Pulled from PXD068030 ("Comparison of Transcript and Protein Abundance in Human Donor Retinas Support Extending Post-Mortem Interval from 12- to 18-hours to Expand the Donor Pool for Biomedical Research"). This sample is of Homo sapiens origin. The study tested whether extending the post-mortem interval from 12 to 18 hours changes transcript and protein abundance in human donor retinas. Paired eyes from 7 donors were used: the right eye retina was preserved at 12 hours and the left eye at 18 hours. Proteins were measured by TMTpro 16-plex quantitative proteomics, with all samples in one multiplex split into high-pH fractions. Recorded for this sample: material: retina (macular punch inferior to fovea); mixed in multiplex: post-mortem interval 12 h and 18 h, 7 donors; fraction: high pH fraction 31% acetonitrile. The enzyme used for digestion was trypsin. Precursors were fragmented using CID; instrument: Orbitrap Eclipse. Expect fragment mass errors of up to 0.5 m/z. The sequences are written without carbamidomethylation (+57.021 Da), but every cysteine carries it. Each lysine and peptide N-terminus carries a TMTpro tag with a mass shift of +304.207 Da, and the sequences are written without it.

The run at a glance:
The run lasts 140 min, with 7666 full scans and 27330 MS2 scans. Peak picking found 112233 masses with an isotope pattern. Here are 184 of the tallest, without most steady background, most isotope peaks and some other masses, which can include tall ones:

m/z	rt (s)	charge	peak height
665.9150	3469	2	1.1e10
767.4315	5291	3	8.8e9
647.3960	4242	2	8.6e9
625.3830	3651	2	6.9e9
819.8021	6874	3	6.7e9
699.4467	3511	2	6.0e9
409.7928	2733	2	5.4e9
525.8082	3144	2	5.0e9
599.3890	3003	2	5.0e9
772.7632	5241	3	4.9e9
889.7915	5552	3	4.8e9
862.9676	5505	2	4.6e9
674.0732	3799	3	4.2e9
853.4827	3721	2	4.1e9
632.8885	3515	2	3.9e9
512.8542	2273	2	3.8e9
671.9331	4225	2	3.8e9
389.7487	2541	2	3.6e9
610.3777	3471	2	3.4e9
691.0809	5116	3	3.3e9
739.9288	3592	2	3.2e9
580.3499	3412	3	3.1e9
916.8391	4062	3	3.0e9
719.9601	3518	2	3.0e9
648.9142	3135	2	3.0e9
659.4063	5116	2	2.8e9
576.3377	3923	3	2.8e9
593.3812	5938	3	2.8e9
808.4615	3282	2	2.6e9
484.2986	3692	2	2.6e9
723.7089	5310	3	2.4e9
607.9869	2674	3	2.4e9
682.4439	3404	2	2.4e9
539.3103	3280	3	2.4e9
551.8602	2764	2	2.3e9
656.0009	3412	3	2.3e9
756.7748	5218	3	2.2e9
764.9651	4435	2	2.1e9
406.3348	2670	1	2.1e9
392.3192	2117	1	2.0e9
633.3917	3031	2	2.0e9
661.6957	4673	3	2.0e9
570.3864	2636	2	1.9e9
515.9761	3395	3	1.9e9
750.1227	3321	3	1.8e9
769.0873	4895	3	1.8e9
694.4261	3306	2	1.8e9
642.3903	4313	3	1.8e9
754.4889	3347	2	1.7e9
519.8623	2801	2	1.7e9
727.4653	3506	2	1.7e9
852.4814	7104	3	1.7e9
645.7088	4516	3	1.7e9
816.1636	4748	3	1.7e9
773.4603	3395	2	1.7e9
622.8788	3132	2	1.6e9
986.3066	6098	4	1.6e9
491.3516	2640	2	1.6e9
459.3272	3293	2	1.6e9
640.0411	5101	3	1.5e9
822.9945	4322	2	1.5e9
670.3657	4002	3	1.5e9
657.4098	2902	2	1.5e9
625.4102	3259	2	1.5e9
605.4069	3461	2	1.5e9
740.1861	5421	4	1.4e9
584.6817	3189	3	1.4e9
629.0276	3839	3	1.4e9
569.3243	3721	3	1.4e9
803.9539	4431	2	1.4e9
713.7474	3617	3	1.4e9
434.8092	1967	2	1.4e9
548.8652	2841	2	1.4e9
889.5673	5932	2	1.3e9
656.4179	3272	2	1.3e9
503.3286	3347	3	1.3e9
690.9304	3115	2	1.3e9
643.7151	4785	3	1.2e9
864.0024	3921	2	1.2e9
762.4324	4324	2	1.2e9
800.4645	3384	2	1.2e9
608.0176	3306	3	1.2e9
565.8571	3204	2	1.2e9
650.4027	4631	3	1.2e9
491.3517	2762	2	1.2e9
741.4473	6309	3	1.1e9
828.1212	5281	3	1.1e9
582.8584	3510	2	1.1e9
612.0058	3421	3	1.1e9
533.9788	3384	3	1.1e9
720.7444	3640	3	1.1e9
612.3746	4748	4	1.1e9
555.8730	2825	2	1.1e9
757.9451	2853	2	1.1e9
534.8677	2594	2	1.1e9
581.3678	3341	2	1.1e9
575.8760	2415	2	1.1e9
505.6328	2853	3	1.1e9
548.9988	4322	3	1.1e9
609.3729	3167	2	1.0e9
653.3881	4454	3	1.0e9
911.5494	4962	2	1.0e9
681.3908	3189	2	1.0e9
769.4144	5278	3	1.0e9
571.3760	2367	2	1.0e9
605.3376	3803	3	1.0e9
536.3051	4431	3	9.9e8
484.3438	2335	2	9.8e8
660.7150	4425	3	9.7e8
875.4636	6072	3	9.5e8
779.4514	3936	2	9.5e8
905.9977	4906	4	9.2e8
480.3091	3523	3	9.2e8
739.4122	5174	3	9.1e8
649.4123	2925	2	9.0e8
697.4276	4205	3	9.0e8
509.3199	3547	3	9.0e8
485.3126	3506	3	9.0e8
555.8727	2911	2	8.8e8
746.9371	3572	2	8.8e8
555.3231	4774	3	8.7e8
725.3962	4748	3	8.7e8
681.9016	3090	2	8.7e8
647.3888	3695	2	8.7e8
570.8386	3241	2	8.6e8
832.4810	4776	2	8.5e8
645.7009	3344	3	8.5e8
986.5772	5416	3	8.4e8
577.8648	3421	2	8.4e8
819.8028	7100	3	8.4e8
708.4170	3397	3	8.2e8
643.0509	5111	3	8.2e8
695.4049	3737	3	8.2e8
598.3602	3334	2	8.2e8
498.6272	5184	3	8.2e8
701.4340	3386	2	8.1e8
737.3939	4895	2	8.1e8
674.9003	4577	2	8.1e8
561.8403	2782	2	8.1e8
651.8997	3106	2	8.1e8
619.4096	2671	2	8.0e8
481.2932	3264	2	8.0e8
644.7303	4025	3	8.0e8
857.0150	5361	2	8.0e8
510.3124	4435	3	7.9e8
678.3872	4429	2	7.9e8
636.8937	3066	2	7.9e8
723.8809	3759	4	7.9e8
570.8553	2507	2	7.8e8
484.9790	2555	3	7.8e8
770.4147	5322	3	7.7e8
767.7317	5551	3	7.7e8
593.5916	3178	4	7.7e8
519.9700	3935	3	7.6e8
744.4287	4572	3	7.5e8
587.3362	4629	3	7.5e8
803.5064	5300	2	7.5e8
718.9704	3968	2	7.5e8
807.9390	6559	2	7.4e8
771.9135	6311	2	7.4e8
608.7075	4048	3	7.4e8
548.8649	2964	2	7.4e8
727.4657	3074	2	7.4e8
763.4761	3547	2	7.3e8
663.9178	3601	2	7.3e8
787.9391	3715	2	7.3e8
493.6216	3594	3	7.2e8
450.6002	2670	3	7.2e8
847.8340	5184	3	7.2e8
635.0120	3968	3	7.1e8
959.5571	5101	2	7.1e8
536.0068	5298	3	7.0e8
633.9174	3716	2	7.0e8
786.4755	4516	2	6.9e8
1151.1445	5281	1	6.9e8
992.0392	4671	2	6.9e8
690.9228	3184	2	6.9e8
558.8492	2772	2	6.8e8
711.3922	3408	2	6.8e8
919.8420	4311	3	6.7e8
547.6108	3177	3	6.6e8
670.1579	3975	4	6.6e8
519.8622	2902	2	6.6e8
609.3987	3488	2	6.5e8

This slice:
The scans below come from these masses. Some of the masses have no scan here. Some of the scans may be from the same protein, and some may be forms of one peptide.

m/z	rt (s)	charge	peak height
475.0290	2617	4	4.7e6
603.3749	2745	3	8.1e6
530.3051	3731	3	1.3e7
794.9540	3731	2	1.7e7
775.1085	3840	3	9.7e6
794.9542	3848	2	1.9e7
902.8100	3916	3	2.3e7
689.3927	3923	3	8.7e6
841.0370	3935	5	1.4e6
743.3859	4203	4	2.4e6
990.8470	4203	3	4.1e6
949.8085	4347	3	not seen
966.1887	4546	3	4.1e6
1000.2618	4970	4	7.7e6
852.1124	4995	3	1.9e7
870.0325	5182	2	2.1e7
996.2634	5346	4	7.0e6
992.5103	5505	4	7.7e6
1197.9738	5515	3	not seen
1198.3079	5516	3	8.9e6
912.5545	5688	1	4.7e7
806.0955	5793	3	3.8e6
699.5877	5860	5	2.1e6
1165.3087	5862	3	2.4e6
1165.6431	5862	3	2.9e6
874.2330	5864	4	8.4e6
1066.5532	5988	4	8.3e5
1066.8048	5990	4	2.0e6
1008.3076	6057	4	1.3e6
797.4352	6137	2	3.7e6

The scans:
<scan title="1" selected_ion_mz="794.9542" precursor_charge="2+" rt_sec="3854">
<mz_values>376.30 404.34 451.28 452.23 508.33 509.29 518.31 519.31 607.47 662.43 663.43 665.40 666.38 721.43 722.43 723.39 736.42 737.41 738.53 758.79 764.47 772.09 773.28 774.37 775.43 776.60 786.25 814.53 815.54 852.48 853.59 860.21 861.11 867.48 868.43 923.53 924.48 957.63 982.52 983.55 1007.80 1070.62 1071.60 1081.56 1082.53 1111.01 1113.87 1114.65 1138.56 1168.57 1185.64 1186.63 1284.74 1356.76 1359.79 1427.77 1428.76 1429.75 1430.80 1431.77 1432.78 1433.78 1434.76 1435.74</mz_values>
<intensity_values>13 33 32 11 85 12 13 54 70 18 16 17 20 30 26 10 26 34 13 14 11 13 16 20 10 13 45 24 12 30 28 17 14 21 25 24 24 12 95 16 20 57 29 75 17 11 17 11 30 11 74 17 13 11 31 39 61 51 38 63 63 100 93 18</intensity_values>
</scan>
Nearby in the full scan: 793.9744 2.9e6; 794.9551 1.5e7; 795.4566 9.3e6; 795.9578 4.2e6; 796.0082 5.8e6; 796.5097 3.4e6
Sequence: VN(deam)FAMNVGK
Conf.: 0.55
Close rivals: VNFAMN(deam)VGK, probability 0.40
The peaks do not settle the modification site.
Protein: Pyruvate kinase PKM (PKM, P14618)
Assignments, assuming the first: 451.28 y1, 508.33 y2, 607.47 y3, 721.43 y4, 852.48 y5, 923.53 y6, 1070.62 y7, 1185.64 y8, 404.34 b1, 519.31 b2, 666.38 b3, 737.41 b4, 868.43 b5, 982.52 b6, 1081.56 b7, 1138.56 b8, 1168.57 y8-NH3, 376.30 a1, 786.25 parent-H2O++, 452.23 y1 isotope, 509.29 y2 isotope, 738.53 b4 isotope, 983.55 b6 isotope, 1071.60 y7 isotope, 1082.53 b7 isotope, 1186.63 y8 isotope

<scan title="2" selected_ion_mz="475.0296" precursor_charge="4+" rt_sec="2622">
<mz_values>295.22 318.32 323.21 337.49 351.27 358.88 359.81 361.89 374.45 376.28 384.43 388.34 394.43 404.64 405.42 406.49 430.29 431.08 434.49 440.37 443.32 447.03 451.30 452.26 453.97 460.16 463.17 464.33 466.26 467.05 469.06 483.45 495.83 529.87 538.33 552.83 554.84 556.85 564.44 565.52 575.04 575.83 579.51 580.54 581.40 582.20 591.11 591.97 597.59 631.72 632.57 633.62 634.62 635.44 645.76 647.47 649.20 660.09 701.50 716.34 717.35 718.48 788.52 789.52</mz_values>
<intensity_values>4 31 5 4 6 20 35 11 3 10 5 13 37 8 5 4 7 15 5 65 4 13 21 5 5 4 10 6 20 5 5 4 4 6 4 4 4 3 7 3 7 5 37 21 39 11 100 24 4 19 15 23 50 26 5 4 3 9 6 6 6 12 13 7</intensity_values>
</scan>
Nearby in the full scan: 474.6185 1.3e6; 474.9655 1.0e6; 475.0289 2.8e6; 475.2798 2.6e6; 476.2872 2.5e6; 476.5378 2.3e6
Sequence: KAFPEHLYQR
Conf.: 0.80
Protein: Dihydropyrimidinase-related protein 1 (CRMP1, Q14194), if the peptide is right
Assignments: 466.26 y3, 579.51 y4, 358.88 y5++, 591.11 b5++, 660.09 b6++, 440.37 b6+++

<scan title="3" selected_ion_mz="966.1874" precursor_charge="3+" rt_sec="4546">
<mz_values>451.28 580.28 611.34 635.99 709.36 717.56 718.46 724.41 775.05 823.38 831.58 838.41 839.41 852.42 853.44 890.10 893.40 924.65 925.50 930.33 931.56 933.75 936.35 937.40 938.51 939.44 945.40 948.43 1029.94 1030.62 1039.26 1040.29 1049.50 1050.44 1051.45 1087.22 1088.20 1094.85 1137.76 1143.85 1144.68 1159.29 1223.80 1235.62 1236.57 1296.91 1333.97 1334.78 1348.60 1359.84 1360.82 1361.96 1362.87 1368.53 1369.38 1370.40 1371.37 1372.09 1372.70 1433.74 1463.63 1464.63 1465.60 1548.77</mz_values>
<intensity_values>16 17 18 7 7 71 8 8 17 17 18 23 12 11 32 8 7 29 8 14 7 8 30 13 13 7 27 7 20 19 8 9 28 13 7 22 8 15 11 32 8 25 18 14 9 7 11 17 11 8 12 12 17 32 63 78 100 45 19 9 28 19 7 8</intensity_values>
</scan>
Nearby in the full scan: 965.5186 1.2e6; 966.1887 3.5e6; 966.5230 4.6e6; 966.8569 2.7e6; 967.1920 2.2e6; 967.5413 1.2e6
Sequence: CDENILWLDYKNICK
Conf.: 0.99
Protein: Pyruvate kinase PKM (PKM, P14618)
Assignments: 451.28 y1, 611.34 y2, 724.41 y3, 838.41 y4, 635.99 y5++, 1433.74 y6, 717.56 y6++, 1548.77 y7, 775.05 y7++, 831.58 y8++, 924.65 y9++, 1094.85 y12++, 1159.29 y13++, 580.28 b2, 709.36 b3, 823.38 b4, 936.35 b5, 1049.50 b6, 1235.62 b7, 1348.60 b8, 1463.63 b9, 1029.94 b11++, 1087.22 b12++, 1143.85 b13++, 1223.80 b14++, 839.41 y4 isotope, 937.40 b5 isotope, 1050.44 b6 isotope, 1236.57 b7 isotope, 1464.63 b9 isotope

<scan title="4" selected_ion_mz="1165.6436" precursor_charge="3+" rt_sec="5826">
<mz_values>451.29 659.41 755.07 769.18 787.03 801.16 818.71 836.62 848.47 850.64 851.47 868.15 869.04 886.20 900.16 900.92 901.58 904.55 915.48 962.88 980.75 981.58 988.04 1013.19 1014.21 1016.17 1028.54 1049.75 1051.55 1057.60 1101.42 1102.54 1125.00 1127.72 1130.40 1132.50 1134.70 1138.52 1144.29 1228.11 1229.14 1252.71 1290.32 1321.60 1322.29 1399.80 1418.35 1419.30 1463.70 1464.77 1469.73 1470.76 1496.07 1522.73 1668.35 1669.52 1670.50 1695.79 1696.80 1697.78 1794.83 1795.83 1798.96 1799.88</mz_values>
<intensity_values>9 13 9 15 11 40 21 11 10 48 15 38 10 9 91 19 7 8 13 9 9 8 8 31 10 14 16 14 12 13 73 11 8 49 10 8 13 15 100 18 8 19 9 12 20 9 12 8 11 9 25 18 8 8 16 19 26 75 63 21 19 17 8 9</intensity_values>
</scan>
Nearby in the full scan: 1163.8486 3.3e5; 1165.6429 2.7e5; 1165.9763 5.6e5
Sequence: AALVGGTTM(ox)IIDHVVPEPGSSLLTSFEK at M+1
Conf.: 0.90
Protein: Dihydropyrimidinase-related protein 1 (CRMP1, Q14194)
Assignments: 451.29 y1, 915.48 y5, 1028.54 y6, 1469.73 y11, 1695.79 y13, 848.47 y13++, 1794.83 y14, 1016.17 y16++, 1130.40 y18++, 1418.35 y24++, 659.41 b4, 1463.70 b12, 801.16 b13++, 850.64 b14++, 1798.96 b15, 900.16 b15++, 1013.19 b17++, 1290.32 b23++, 1522.73 b27++, 1464.77 b12 isotope, 1470.76 y11 isotope, 1696.80 y13 isotope, 1795.83 y14 isotope, 1799.88 b15 isotope

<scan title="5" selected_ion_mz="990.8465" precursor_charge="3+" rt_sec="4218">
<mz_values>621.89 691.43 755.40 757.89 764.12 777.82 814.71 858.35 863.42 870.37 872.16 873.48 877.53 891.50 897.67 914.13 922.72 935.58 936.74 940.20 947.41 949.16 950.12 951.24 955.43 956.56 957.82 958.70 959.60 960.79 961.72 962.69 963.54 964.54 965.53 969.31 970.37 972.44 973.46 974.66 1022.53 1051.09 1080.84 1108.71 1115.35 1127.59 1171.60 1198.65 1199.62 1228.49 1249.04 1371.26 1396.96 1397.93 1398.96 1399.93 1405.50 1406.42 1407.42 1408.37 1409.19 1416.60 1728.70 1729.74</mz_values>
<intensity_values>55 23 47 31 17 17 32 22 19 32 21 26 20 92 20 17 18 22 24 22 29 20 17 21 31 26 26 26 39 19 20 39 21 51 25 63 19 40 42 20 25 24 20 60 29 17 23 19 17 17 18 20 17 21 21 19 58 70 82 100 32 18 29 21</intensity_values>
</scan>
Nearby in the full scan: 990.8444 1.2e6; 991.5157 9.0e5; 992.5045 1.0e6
Sequence: TYLQKPSQGMTAADDFFQGTR
Conf.: 0.90
Protein: Dihydropyrimidinase-related protein 1 (CRMP1, Q14194)
Assignments: 755.40 y6, 870.37 y7, 1127.59 y10, 1228.49 y11, 1416.60 y13, 1728.70 y16, 1080.84 y17++, 621.89 b5++, 872.16 b10++, 922.72 b11++, 1051.09 b14++, 1108.71 b15++, 1398.96 b20++, 949.16 b12-H2O++, 1729.74 y16 isotope

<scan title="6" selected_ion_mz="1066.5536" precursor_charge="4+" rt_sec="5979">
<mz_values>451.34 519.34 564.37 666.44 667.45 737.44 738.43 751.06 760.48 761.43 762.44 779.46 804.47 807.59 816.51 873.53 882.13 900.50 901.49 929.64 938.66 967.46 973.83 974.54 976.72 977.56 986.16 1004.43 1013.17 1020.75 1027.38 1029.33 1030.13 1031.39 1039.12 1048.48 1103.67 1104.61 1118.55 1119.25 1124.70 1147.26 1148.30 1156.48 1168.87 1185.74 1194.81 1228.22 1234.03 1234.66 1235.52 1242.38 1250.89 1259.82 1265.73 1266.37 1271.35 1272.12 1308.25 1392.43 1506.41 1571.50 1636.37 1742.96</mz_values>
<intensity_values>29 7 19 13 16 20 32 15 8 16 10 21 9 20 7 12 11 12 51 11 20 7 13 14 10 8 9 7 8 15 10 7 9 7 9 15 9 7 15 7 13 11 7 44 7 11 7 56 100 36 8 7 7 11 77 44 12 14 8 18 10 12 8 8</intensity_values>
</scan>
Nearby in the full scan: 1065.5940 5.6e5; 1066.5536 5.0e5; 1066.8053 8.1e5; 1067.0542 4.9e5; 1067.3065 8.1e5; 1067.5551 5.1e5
Sequence: LLQDSLGGNSQTIMIACVSPSDRDFMETLNTLK
Conf.: 0.90
Protein: Kinesin-like protein KIF21A (KIF21A, Q7Z4S6) (or a close relative)
Assignments: 451.34 y1, 564.37 y2, 779.46 y4, 1194.81 y18++, 974.54 b6, 1031.39 b7, 816.51 b13++, 882.13 b14++, 938.66 b15++, 973.83 b16++, 1103.67 b18++, 1147.26 b19++, 1571.50 b26++, 1742.96 b29++, 761.43 y4-H2O, 1185.74 y18-H2O++ or b9-NH3

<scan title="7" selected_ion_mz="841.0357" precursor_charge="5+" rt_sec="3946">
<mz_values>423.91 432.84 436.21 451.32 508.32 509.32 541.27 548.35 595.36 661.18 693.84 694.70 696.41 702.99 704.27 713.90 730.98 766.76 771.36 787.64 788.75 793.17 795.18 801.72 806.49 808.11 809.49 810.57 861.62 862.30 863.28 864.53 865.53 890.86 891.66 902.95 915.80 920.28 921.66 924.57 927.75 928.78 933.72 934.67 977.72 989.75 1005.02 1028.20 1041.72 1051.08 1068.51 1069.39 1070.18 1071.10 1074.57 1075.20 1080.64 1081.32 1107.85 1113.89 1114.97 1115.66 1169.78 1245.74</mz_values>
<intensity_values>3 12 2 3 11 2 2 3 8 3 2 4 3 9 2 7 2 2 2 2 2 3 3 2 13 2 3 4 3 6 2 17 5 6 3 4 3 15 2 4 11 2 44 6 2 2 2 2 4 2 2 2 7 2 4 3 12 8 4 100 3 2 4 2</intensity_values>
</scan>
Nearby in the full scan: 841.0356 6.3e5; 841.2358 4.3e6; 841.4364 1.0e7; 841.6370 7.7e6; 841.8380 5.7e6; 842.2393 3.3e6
Sequence: unknown

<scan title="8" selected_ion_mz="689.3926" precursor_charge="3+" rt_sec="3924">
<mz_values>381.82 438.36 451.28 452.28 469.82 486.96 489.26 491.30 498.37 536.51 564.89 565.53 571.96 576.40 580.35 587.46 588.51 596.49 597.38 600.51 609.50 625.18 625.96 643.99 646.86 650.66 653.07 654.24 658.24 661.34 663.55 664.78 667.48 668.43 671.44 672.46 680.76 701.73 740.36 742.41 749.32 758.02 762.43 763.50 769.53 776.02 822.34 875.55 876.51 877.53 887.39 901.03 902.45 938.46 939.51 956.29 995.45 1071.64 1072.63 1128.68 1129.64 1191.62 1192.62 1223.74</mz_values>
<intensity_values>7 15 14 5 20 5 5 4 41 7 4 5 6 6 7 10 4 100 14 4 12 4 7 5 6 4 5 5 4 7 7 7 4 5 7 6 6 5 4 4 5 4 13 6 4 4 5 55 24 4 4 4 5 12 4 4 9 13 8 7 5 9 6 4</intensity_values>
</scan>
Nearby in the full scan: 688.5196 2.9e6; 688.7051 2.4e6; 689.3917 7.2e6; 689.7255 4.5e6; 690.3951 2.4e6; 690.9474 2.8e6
Sequence: QVMVIPVGPTCEK
Conf.: 0.99
Protein: Threonine--tRNA ligase 2, cytoplasmic (TARS3, A2RTX5)
Assignments: 451.28 y1, 580.35 y2, 740.36 y3, 938.46 y5, 469.82 y5++, 995.45 y6, 498.37 y6++, 1191.62 y8, 596.49 y8++, 762.43 b4, 875.55 b5, 438.36 b5++, 1071.64 b7, 1128.68 b8, 564.89 b8++, 587.46 y8-H2O++, 452.28 y1 isotope, 763.50 b4 isotope, 876.51 b5 isotope, 939.51 y5 isotope, 1072.63 b7 isotope, 1129.64 b8 isotope, 1192.62 y8 isotope

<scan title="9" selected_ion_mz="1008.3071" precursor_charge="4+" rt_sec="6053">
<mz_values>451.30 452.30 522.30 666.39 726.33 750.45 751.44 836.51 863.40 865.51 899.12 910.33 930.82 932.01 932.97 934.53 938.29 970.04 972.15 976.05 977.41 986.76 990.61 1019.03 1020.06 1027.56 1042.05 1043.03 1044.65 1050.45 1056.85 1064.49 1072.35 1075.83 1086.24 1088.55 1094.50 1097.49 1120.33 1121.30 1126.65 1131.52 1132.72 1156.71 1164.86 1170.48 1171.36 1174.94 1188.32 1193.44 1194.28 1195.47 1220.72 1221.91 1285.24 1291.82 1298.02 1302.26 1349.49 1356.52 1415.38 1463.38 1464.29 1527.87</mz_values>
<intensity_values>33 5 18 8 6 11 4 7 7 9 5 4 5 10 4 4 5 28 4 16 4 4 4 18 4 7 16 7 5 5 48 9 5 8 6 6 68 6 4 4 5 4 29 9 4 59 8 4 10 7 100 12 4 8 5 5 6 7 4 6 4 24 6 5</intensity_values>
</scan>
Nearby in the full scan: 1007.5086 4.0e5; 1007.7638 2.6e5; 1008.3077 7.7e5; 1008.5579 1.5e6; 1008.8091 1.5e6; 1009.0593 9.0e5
Sequence: APYFSGSSTFSPTILSSDKETIEIIDLAK
Conf.: 0.99
Protein: Kinesin-like protein KIF21A (KIF21A, Q7Z4S6)
Assignments: 451.30 y1, 522.30 y2, 750.45 y4, 863.40 y5, 1042.05 y13++, 1298.02 y18++, 1291.82 b19++, 1463.38 b22++, 1527.87 b23++, 865.51 b14-H2O++ or y18+++, 452.30 y1 isotope, 751.44 y4 isotope

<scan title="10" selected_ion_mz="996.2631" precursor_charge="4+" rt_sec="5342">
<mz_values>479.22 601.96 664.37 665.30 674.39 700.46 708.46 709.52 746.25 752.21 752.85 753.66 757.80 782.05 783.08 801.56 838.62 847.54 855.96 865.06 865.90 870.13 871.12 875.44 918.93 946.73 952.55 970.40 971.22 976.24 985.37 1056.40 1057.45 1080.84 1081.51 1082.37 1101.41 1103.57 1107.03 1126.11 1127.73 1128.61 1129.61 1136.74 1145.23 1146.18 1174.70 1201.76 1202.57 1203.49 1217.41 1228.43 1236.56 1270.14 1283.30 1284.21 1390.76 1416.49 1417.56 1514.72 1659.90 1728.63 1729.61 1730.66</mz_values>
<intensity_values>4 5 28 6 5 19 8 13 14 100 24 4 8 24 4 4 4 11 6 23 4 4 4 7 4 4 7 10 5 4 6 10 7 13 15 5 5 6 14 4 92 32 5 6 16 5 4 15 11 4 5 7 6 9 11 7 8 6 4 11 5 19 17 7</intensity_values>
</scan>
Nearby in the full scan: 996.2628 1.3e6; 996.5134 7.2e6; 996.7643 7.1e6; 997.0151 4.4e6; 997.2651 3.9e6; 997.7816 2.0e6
Relative to scan 5, this peptide measures about 1011.51 Da heavier. Shared peaks include scan 5's y11, y13 and y16. Moved by the same mass, divided by the ion's charge: scan 5's b5++ to 1127.73 (b15++ here).
Sequence: M(ox)VIPGGIDVNTYLQKPSQGMTAADDFFQGTR
Conf.: 0.99
Protein: Dihydropyrimidinase-related protein 1 (CRMP1, Q14194)
Assignments: 985.37 y8, 1056.40 y9, 1228.43 y11, 1416.49 y13, 1728.63 y16, 865.06 y16++, 1081.51 y17++, 1145.23 y18++, 1201.76 y19++, 1283.30 y20++, 1390.76 y22++, 1659.90 y28++, 1107.03 y28+++, 664.37 b3, 875.44 b6, 1103.57 b8, 709.52 b11++, 1127.73 b15++, 665.30 b3 isotope, 1057.45 y9 isotope, 1729.61 y16 isotope

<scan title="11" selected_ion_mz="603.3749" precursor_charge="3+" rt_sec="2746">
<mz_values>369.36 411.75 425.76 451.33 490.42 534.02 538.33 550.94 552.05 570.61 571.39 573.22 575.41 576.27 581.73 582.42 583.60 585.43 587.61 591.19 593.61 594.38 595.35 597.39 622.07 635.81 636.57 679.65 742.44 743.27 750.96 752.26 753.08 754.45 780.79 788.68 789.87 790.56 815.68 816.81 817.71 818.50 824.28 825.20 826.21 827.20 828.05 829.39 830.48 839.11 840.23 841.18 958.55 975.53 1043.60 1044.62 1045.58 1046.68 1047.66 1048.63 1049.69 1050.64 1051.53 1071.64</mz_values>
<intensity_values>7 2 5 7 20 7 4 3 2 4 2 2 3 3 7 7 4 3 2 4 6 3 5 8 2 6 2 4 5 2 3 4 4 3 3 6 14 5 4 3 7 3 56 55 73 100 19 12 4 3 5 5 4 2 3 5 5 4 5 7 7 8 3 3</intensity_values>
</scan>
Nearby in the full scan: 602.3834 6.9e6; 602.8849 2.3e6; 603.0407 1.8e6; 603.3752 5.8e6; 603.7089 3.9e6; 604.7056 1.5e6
Sequence: KIESFGSK
Conf.: 0.90
Protein: Peptidyl-prolyl cis-trans isomerase F, mitochondrial (PPIF, P30405)
Assignments: 451.33 y1, 538.33 y2, 595.35 y3, 742.44 y4, 829.39 y5, 958.55 y6, 1071.64 y7, 490.42 b3++, 597.39 parent-H2O+++, 743.27 y4 isotope, 830.48 y5 isotope

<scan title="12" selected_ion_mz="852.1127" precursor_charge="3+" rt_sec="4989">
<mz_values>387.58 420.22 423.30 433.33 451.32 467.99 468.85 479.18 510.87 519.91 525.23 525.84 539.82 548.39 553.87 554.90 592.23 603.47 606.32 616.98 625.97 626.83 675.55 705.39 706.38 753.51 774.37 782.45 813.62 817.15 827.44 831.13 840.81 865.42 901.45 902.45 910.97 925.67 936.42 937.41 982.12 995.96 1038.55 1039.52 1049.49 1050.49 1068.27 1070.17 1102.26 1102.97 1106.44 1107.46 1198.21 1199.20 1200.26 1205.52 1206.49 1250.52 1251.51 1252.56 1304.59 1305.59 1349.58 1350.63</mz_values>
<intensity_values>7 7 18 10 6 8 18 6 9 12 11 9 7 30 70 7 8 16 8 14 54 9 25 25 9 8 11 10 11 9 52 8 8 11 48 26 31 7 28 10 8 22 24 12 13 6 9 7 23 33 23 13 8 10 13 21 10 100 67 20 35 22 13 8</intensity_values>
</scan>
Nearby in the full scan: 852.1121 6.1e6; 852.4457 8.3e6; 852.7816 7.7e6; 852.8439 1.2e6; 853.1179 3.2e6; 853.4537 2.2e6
Sequence: DWVCALGVVPDHPVLLSGCR
Conf.: 0.99
Protein: Kinesin-like protein KIF21A (KIF21A, Q7Z4S6)
Assignments: 479.18 y4, 592.23 y5, 901.45 y8, 451.32 y8++, 1038.55 y9, 519.91 y9++, 1250.52 y11, 625.97 y11++, 1349.58 y12, 675.55 y12++, 753.51 y14++, 1068.27 y19++, 420.22 b1, 606.32 b2, 865.42 b4, 936.42 b5, 1049.49 b6, 1106.44 b7, 553.87 b7++, 1205.52 b8, 1304.59 b9, 827.44 b12++, 982.12 b15++, 705.39 y6 or b3, 902.45 y8 isotope, 937.41 b5 isotope, 1039.52 y9 isotope, 1050.49 b6 isotope, 1107.46 b7 isotope, 1206.49 b8 isotope, 1251.51 y11 isotope, 1305.59 b9 isotope, 1350.63 y12 isotope

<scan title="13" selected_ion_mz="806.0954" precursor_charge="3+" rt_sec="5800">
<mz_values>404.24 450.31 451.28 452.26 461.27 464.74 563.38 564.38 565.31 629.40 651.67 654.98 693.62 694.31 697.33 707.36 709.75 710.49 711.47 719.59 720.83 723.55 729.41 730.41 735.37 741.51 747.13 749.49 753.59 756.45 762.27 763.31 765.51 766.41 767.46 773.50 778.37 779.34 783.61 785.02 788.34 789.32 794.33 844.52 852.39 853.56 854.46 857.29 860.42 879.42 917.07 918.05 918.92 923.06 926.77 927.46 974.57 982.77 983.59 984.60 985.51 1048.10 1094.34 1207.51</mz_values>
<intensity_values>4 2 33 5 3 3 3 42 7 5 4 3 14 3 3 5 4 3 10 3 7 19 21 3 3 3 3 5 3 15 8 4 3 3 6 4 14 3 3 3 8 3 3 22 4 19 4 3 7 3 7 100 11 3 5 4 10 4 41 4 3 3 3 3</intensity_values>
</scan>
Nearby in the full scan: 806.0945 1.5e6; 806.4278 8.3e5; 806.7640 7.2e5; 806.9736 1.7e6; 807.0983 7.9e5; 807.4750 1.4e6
Sequence: QMSDSQLYEAFTFLK
Conf.: 0.99
Protein: Dihydropyrimidinase-related protein 1 (CRMP1, Q14194)
Assignments: 451.28 y1, 564.38 y2, 711.47 y3, 766.41 b4, 729.41 b10++, 853.56 b12++, 983.59 b14++, 844.52 b12-H2O++, 974.57 b14-H2O++, 918.05 b13-H2O++ or y13-H2O++, 452.26 y1 isotope, 565.31 y2 isotope

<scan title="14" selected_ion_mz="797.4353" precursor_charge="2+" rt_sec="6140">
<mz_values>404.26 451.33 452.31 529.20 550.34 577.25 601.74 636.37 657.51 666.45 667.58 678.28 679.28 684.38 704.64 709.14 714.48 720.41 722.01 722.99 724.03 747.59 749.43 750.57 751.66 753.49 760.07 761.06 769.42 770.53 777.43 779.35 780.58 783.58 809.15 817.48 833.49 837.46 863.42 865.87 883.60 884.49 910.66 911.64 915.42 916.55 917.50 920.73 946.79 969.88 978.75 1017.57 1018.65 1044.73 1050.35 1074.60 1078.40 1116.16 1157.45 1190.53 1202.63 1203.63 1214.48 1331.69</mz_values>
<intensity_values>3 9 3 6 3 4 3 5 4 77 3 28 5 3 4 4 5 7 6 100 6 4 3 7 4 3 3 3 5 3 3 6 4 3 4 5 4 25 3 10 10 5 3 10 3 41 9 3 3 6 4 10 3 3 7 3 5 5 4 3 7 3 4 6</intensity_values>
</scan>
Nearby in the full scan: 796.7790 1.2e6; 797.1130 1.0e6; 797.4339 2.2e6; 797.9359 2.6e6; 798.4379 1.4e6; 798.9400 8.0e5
Sequence: VWNLVTGQEIM
Conf.: 0.99
Protein: Kinesin-like protein KIF21A (KIF21A, Q7Z4S6)
Assignments: 577.25 y5, 678.28 y6, 777.43 y7, 1190.53 y10, 404.26 b1, 817.48 b4, 916.55 b5, 1017.57 b6, 1074.60 b7, 1202.63 b8, 1331.69 b9, 679.28 y6 isotope, 917.50 b5 isotope, 1018.65 b6 isotope, 1203.63 b8 isotope

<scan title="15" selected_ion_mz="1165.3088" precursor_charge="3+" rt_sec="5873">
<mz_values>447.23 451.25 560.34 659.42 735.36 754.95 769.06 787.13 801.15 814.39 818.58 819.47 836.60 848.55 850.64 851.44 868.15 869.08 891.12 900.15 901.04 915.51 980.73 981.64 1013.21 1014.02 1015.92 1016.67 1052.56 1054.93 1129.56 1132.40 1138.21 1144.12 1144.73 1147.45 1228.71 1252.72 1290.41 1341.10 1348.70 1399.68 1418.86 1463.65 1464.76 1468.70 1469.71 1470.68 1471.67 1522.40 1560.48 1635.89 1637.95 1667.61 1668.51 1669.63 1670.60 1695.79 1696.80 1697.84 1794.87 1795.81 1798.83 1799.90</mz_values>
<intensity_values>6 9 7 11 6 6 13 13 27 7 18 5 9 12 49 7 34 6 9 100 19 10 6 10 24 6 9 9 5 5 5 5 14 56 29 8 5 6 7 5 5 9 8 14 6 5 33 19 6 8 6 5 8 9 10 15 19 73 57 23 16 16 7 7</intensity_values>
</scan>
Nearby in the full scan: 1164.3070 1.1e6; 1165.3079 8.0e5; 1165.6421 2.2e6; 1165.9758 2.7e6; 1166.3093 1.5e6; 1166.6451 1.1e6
Sequence: AALVGGTTM(ox)IIDHVVPEPGSSLLTSFEK
Conf.: 0.90
Protein: Dihydropyrimidinase-related protein 1 (CRMP1, Q14194)
Assignments: 451.25 y1, 814.39 y4, 915.51 y5, 1228.71 y8, 1469.71 y11, 735.36 y11++, 1695.79 y13, 848.55 y13++, 1794.87 y14, 1015.92 y16++, 447.23 b2, 560.34 b3, 659.42 b4, 1348.70 b11, 1463.65 b12, 801.15 b13++, 850.64 b14++, 1798.83 b15, 900.15 b15++, 1013.21 b17++, 1290.41 b23++, 1522.40 b27++, 868.15 y21-H2O+++, 891.12 b15-H2O++, 1052.56 b18-H2O++, 1464.76 b12 isotope, 1470.68 y11 isotope, 1696.80 y13 isotope, 1795.81 y14 isotope, 1799.90 b15 isotope

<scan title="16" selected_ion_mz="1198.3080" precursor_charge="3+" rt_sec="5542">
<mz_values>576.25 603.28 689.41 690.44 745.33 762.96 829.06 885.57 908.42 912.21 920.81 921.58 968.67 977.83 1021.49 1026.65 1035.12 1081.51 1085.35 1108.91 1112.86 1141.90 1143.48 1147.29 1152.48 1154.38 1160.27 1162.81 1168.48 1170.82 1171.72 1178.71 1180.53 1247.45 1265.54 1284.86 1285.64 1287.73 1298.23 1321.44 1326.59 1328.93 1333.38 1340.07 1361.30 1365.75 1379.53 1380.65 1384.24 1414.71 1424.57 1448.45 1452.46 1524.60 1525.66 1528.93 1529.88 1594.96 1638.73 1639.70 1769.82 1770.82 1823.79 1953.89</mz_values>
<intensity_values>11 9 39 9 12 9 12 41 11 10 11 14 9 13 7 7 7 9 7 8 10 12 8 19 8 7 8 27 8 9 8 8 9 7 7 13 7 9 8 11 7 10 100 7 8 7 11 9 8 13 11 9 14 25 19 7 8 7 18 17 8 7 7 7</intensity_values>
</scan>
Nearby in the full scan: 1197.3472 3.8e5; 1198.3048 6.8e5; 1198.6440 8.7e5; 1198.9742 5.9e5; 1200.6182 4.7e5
Sequence: TVAIPSGENQINQIALNPTGTFLYAASGNAVR at M+1
Conf.: 0.75
Close rivals: TVAIPSGENQINQIALN(deam)PTGTFLYAASGNAVR, probability 0.10
Protein: Kinesin-like protein KIF21A (KIF21A, Q7Z4S6)
Assignments, assuming the first: 603.28 y6, 745.33 y8, 908.42 y9, 1021.49 y10, 1168.48 y11, 1326.59 y13, 1524.60 y15, 762.96 y15++, 1638.73 y16, 912.21 y18++, 1452.46 y28++, 576.25 b3, 689.41 b4, 1414.71 b11, 1528.93 b12, 829.06 b13++, 1769.82 b14, 885.57 b14++, 1953.89 b16, 977.83 b16++, 1424.57 b24++, 1333.38 b23-H2O++, 1529.88 b27-H2O++, 968.67 y19++ or b16-H2O++, 690.44 b4 isotope, 1525.66 y15 isotope, 1639.70 y16 isotope, 1770.82 b14 isotope

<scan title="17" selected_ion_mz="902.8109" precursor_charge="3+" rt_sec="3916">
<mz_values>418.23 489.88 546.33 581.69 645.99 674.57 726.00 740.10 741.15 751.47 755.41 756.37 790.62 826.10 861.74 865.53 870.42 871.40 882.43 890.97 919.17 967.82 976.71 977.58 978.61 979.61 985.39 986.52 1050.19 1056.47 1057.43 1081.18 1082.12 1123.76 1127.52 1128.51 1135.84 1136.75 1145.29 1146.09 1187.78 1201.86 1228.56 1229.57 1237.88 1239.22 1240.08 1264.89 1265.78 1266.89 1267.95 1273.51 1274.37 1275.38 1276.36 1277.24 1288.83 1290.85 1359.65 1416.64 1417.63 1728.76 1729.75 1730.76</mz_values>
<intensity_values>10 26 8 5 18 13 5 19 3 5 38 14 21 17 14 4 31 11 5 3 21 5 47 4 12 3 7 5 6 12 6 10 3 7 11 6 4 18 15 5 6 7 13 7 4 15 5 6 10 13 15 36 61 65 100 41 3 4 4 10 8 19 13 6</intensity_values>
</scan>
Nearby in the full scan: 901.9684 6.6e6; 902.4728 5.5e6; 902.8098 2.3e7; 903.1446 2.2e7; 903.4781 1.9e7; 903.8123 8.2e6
Relative to scan 5, this peptide measures about 264.11 Da lighter. The peaks in common include that scan's y6, y7, y10, y11, y13, y16 and y17++. Shifted by that mass, divided by the ion's charge: scan 5's b5++ to 489.88 (b3++ here), b10++ to 740.10 (b8++ here), b11++ to 790.62 (b9++ here), b14++ to 919.17 (b12++ here), b15++ to 976.71 (b13++ here).
Sequence: LQKPSQGMTAADDFFQGTR
Conf.: 0.99
Protein: Dihydropyrimidinase-related protein 1 (CRMP1, Q14194)
Assignments: 755.41 y6, 870.42 y7, 985.39 y8, 1056.47 y9, 1127.52 y10, 1228.56 y11, 1359.65 y12, 1416.64 y13, 1728.76 y16, 1081.18 y17++, 1145.29 y18++, 418.23 b1, 546.33 b2, 978.61 b3, 489.88 b3++, 1290.85 b6, 645.99 b6++, 674.57 b7++, 740.10 b8++, 790.62 b9++, 826.10 b10++, 861.74 b11++, 919.17 b12++, 976.71 b13++, 1050.19 b14++, 1123.76 b15++, 1187.78 b16++, 1266.89 b18++, 756.37 y6 isotope, 871.40 y7 isotope, 979.61 b3 isotope, 986.52 y8 isotope, 1057.43 y9 isotope, 1128.51 y10 isotope, 1229.57 y11 isotope, 1417.63 y13 isotope, 1729.75 y16 isotope

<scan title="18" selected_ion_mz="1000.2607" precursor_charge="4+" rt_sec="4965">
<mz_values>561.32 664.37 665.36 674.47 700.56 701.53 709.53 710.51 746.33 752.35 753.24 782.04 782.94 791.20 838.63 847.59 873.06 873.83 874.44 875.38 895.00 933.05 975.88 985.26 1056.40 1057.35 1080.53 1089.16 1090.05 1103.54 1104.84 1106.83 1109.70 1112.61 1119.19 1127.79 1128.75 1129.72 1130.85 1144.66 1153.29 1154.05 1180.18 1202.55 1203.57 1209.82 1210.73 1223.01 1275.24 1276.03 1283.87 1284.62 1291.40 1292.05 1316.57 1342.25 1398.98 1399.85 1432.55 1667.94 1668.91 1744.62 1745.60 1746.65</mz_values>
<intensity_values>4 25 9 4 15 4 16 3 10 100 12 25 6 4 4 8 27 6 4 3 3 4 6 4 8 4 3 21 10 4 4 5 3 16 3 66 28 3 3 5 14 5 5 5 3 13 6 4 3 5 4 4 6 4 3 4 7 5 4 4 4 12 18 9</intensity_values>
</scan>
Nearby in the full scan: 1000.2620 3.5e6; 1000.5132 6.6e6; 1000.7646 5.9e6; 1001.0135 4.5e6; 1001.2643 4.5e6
Compared with scan 10, this peptide measures about 15.99 Da heavier. Shared peaks include that scan's b3, b8, b11++, b15++, y8 and y9. Shifted by that mass, divided by the ion's charge: that scan's y13 to 1432.55, y16 to 1744.62, y16++ to 873.06, y17++ to 1089.16, y18++ to 1153.29.
Sequence: M(ox)VIPGGIDVNTYLQKPSQGM(ox)TAADDFFQGTR
Conf.: 0.90
Protein: Dihydropyrimidinase-related protein 1 (CRMP1, Q14194)
Assignments: 985.26 y8, 1056.40 y9, 1432.55 y13, 1744.62 y16, 873.06 y16++, 1089.16 y17++, 1153.29 y18++, 1209.82 y19++, 1667.94 y28++, 1112.61 y28+++, 664.37 b3, 1103.54 b8, 1202.55 b9, 1316.57 b10, 709.53 b11++, 1127.79 b15++, 752.35 b15+++, 1283.87 b18++, 665.36 b3 isotope, 1057.35 y9 isotope, 1203.57 b9 isotope

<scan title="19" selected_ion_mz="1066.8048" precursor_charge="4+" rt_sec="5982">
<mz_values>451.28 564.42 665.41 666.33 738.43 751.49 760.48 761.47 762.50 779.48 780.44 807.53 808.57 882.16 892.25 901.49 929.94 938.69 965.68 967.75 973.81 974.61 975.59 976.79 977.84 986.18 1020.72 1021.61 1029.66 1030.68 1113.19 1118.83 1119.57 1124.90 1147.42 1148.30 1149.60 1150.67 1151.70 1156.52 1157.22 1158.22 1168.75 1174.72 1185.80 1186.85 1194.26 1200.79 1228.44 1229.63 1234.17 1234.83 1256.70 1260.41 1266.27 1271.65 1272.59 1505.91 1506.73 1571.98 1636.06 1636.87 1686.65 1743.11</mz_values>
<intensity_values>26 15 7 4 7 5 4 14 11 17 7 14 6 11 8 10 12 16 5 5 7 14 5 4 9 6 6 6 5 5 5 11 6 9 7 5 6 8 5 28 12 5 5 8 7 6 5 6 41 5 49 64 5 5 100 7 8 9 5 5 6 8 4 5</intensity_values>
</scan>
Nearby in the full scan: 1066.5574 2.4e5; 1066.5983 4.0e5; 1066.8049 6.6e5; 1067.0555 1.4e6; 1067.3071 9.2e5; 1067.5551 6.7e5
Sequence: LLQDSLGGNSQTIMIACVSPSDRDFMETLNTLK at M+1
Conf.: 0.90
Protein: Kinesin-like protein KIF21A (KIF21A, Q7Z4S6) (or a close relative)
Assignments: 451.28 y1, 564.42 y2, 665.41 y3, 779.48 y4, 1029.66 y15++, 974.61 b6, 882.16 b14++, 938.69 b15++, 1505.91 b25++, 761.47 y4-H2O, 1271.65 b10-H2O, 1272.59 b10-NH3, 1174.72 a9, 780.44 y4 isotope

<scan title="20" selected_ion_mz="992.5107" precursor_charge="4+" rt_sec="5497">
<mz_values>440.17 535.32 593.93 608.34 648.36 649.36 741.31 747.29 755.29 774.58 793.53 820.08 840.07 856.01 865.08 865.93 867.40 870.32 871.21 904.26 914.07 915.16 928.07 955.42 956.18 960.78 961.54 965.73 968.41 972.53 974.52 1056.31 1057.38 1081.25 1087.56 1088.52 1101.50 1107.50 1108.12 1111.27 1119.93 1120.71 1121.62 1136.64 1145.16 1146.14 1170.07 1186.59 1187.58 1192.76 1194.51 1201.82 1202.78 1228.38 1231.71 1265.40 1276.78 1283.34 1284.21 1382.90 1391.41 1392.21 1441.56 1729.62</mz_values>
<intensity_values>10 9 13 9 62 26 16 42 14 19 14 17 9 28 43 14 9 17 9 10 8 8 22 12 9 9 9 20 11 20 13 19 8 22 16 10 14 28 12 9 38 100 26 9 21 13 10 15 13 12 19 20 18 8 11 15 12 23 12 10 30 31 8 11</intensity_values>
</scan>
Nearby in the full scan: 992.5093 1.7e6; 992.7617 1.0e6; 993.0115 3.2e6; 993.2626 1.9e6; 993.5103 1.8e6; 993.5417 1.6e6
Against scan 10, this peptide measures about 15.01 Da lighter. Recurring here: scan 10's y9, y11, y16++, y17++, y19++, y20++ and y28+++. Shifted by that mass, divided by the ion's charge: scan 10's b15++ to 1119.93.
Sequence: MVIPGGIDVN(deam)TYLQKPSQGMTAADDFFQGTR
Conf.: 0.80
Protein: Dihydropyrimidinase-related protein 1 (CRMP1, Q14194), if the peptide is right
Assignments: 608.34 y5, 755.29 y6, 870.32 y7, 1056.31 y9, 1228.38 y11, 865.08 y16++, 1081.25 y17++, 1201.82 y19++, 1283.34 y20++, 1391.41 y22++, 928.07 y22+++, 960.78 y23+++, 1107.50 y28+++, 535.32 b2, 648.36 b3, 972.53 b7, 1087.56 b8, 1186.59 b9, 1119.93 b15++, 968.41 y8-NH3, 1111.27 b15-H2O++, 856.01 y16-H2O++ or y20+++, 1145.16 y18++ or y29+++, 649.36 b3 isotope, 871.21 y7 isotope, 1057.38 y9 isotope, 1088.52 b8 isotope, 1187.58 b9 isotope

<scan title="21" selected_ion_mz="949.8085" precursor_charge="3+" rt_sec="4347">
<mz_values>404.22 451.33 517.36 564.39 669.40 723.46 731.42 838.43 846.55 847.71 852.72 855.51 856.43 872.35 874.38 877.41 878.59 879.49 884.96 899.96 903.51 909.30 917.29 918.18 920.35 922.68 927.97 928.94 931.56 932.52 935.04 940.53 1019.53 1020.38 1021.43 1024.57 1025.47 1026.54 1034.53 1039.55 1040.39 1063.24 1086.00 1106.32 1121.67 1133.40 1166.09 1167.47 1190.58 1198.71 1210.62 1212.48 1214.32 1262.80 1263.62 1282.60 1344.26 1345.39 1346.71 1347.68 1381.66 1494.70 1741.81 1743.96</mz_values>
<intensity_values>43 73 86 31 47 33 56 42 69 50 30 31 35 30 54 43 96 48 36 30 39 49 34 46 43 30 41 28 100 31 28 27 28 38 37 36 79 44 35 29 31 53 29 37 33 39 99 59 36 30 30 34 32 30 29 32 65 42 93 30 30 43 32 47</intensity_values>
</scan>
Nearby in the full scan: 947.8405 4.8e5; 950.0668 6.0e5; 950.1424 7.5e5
Sequence: VIPSFMCQAGDFTNHN(deam)GTGGK
Conf.: 0.60
Protein: Peptidyl-prolyl cis-trans isomerase F, mitochondrial (PPIF, P30405), if the peptide is right
Assignments: 451.33 y1, 723.46 y5, 838.43 y6, 1190.58 y9, 669.40 y10++, 935.04 y15++, 1166.09 y19++, 404.22 b1, 517.36 b2, 1063.24 b16++, 1198.71 b20++

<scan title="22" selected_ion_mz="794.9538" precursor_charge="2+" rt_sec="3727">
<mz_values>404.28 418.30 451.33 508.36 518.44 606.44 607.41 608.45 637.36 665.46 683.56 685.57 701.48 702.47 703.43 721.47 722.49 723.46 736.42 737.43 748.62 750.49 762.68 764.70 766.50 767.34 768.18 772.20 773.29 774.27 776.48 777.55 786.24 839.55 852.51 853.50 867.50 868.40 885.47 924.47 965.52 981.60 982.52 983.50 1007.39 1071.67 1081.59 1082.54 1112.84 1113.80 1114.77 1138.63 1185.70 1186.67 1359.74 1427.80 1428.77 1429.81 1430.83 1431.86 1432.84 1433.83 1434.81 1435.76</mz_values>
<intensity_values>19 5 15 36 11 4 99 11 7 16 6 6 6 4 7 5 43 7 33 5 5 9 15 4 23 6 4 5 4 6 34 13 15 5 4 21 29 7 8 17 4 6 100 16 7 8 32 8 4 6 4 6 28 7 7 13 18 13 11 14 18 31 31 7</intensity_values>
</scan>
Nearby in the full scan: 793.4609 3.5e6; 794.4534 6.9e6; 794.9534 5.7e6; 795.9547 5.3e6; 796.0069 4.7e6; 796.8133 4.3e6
Sequence: VNFAMN(deam)VGK
Conf.: 0.99
Protein: Pyruvate kinase PKM (PKM, P14618)
Assignments: 451.33 y1, 508.36 y2, 607.41 y3, 722.49 y4, 853.50 y5, 924.47 y6, 1071.67 y7, 1185.70 y8, 404.28 b1, 518.44 b2, 665.46 b3, 736.42 b4, 867.50 b5, 982.52 b6, 1081.59 b7, 1138.63 b8, 965.52 b6-NH3, 637.36 a3, 839.55 a5, 786.24 parent-H2O++, 608.45 y3 isotope, 723.46 y4 isotope, 737.43 b4 isotope, 868.40 b5 isotope, 983.50 b6 isotope, 1082.54 b7 isotope, 1186.67 y8 isotope

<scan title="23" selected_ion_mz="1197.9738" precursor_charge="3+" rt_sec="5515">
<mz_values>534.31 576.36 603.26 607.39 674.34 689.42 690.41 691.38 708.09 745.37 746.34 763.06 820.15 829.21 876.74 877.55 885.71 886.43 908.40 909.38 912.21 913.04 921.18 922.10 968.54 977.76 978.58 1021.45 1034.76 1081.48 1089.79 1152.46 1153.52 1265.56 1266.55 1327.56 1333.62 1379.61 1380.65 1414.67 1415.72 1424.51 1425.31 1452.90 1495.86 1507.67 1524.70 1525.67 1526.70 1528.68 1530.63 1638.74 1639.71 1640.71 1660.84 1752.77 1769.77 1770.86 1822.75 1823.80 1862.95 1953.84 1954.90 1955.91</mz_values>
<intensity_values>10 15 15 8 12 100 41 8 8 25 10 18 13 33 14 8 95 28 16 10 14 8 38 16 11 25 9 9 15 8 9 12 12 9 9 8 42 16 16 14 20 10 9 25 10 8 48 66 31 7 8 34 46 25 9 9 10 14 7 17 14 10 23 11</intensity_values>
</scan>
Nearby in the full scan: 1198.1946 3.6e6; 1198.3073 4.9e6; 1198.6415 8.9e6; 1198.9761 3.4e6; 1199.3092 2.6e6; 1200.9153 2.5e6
Sequence: TVAIPSGENQINQIALNPTGTFLYAASGNAVR
Conf.: 0.90
Protein: Kinesin-like protein KIF21A (KIF21A, Q7Z4S6)
Assignments: 603.26 y6, 674.34 y7, 745.37 y8, 908.40 y9, 1021.45 y10, 1524.70 y15, 763.06 y15++, 1638.74 y16, 820.15 y16++, 876.74 y17++, 1822.75 y18, 912.21 y18++, 1089.79 y21++, 576.36 b3, 689.42 b4, 1414.67 b11, 1528.68 b12, 829.21 b13++, 885.71 b14++, 921.18 b15++, 977.76 b16++, 1034.76 b17++, 1424.51 b24++, 1507.67 y15-NH3, 1333.62 b23-H2O++, 968.54 y19++ or b16-H2O++, 690.41 b4 isotope, 746.34 y8 isotope, 909.38 y9 isotope

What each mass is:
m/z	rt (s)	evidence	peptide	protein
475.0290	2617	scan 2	KAFPEHLYQR (uncertain)	CRMP1, if the peptide is right
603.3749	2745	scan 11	KIESFGSK	PPIF
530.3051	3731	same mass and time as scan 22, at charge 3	VNFAMN(deam)VGK	PKM
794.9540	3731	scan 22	VNFAMN(deam)VGK	PKM
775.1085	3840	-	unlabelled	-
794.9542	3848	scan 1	VN(deam)FAMNVGK (site uncertain)	PKM
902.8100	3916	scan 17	LQKPSQGMTAADDFFQGTR	CRMP1
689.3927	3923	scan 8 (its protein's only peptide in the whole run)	QVMVIPVGPTCEK	TARS3 (rests on one peptide)
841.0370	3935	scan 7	unlabelled	-
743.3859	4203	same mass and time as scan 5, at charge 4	TYLQKPSQGMTAADDFFQGTR	CRMP1
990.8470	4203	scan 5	TYLQKPSQGMTAADDFFQGTR	CRMP1
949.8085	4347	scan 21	VIPSFMCQAGDFTNHN(deam)GTGGK (uncertain)	PPIF, if the peptide is right
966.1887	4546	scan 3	CDENILWLDYKNICK	PKM
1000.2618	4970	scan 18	M(ox)VIPGGIDVNTYLQKPSQGM(ox)TAADDFFQGTR	CRMP1
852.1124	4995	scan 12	DWVCALGVVPDHPVLLSGCR	KIF21A
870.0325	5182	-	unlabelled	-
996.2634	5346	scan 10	M(ox)VIPGGIDVNTYLQKPSQGMTAADDFFQGTR	CRMP1
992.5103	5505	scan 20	MVIPGGIDVN(deam)TYLQKPSQGMTAADDFFQGTR (uncertain)	CRMP1, if the peptide is right
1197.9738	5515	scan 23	TVAIPSGENQINQIALNPTGTFLYAASGNAVR	KIF21A
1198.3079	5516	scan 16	TVAIPSGENQINQIALNPTGTFLYAASGNAVR at M+1 (modification uncertain)	KIF21A
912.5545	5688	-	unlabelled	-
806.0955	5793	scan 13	QMSDSQLYEAFTFLK	CRMP1
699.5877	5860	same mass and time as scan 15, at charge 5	AALVGGTTM(ox)IIDHVVPEPGSSLLTSFEK	CRMP1
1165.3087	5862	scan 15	AALVGGTTM(ox)IIDHVVPEPGSSLLTSFEK	CRMP1
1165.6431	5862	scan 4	AALVGGTTM(ox)IIDHVVPEPGSSLLTSFEK at M+1	CRMP1
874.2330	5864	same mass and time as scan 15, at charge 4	AALVGGTTM(ox)IIDHVVPEPGSSLLTSFEK	CRMP1
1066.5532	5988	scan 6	LLQDSLGGNSQTIMIACVSPSDRDFMETLNTLK	KIF21A (or a close relative)
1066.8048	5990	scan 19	LLQDSLGGNSQTIMIACVSPSDRDFMETLNTLK at M+1	KIF21A (or a close relative)
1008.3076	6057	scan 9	APYFSGSSTFSPTILSSDKETIEIIDLAK	KIF21A
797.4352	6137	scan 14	VWNLVTGQEIM	KIF21A

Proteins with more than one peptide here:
- Scans 1, 3 and 22: 2 peptides of Pyruvate kinase PKM (PKM, P14618). These scans cover residues 152-166 and 490-498 of its 531 residues.
- Scans 4, 5, 10, 13, 15, 17 and 18: 5 peptides of Dihydropyrimidinase-related protein 1 (CRMP1, Q14194). These scans cover residues 64-122 and 175-189 of its 572 residues. Scans 2 and 20 may belong here too.
- Scans 6, 9, 12, 14, 16, 19 and 23: 5 peptides of Kinesin-like protein KIF21A (KIF21A, Q7Z4S6). These scans cover residues 331-363, 514-542, 1371-1381, 1444-1475 and 1585-1604 of its 1674 residues. 1 of the peptides could also come from a close relative.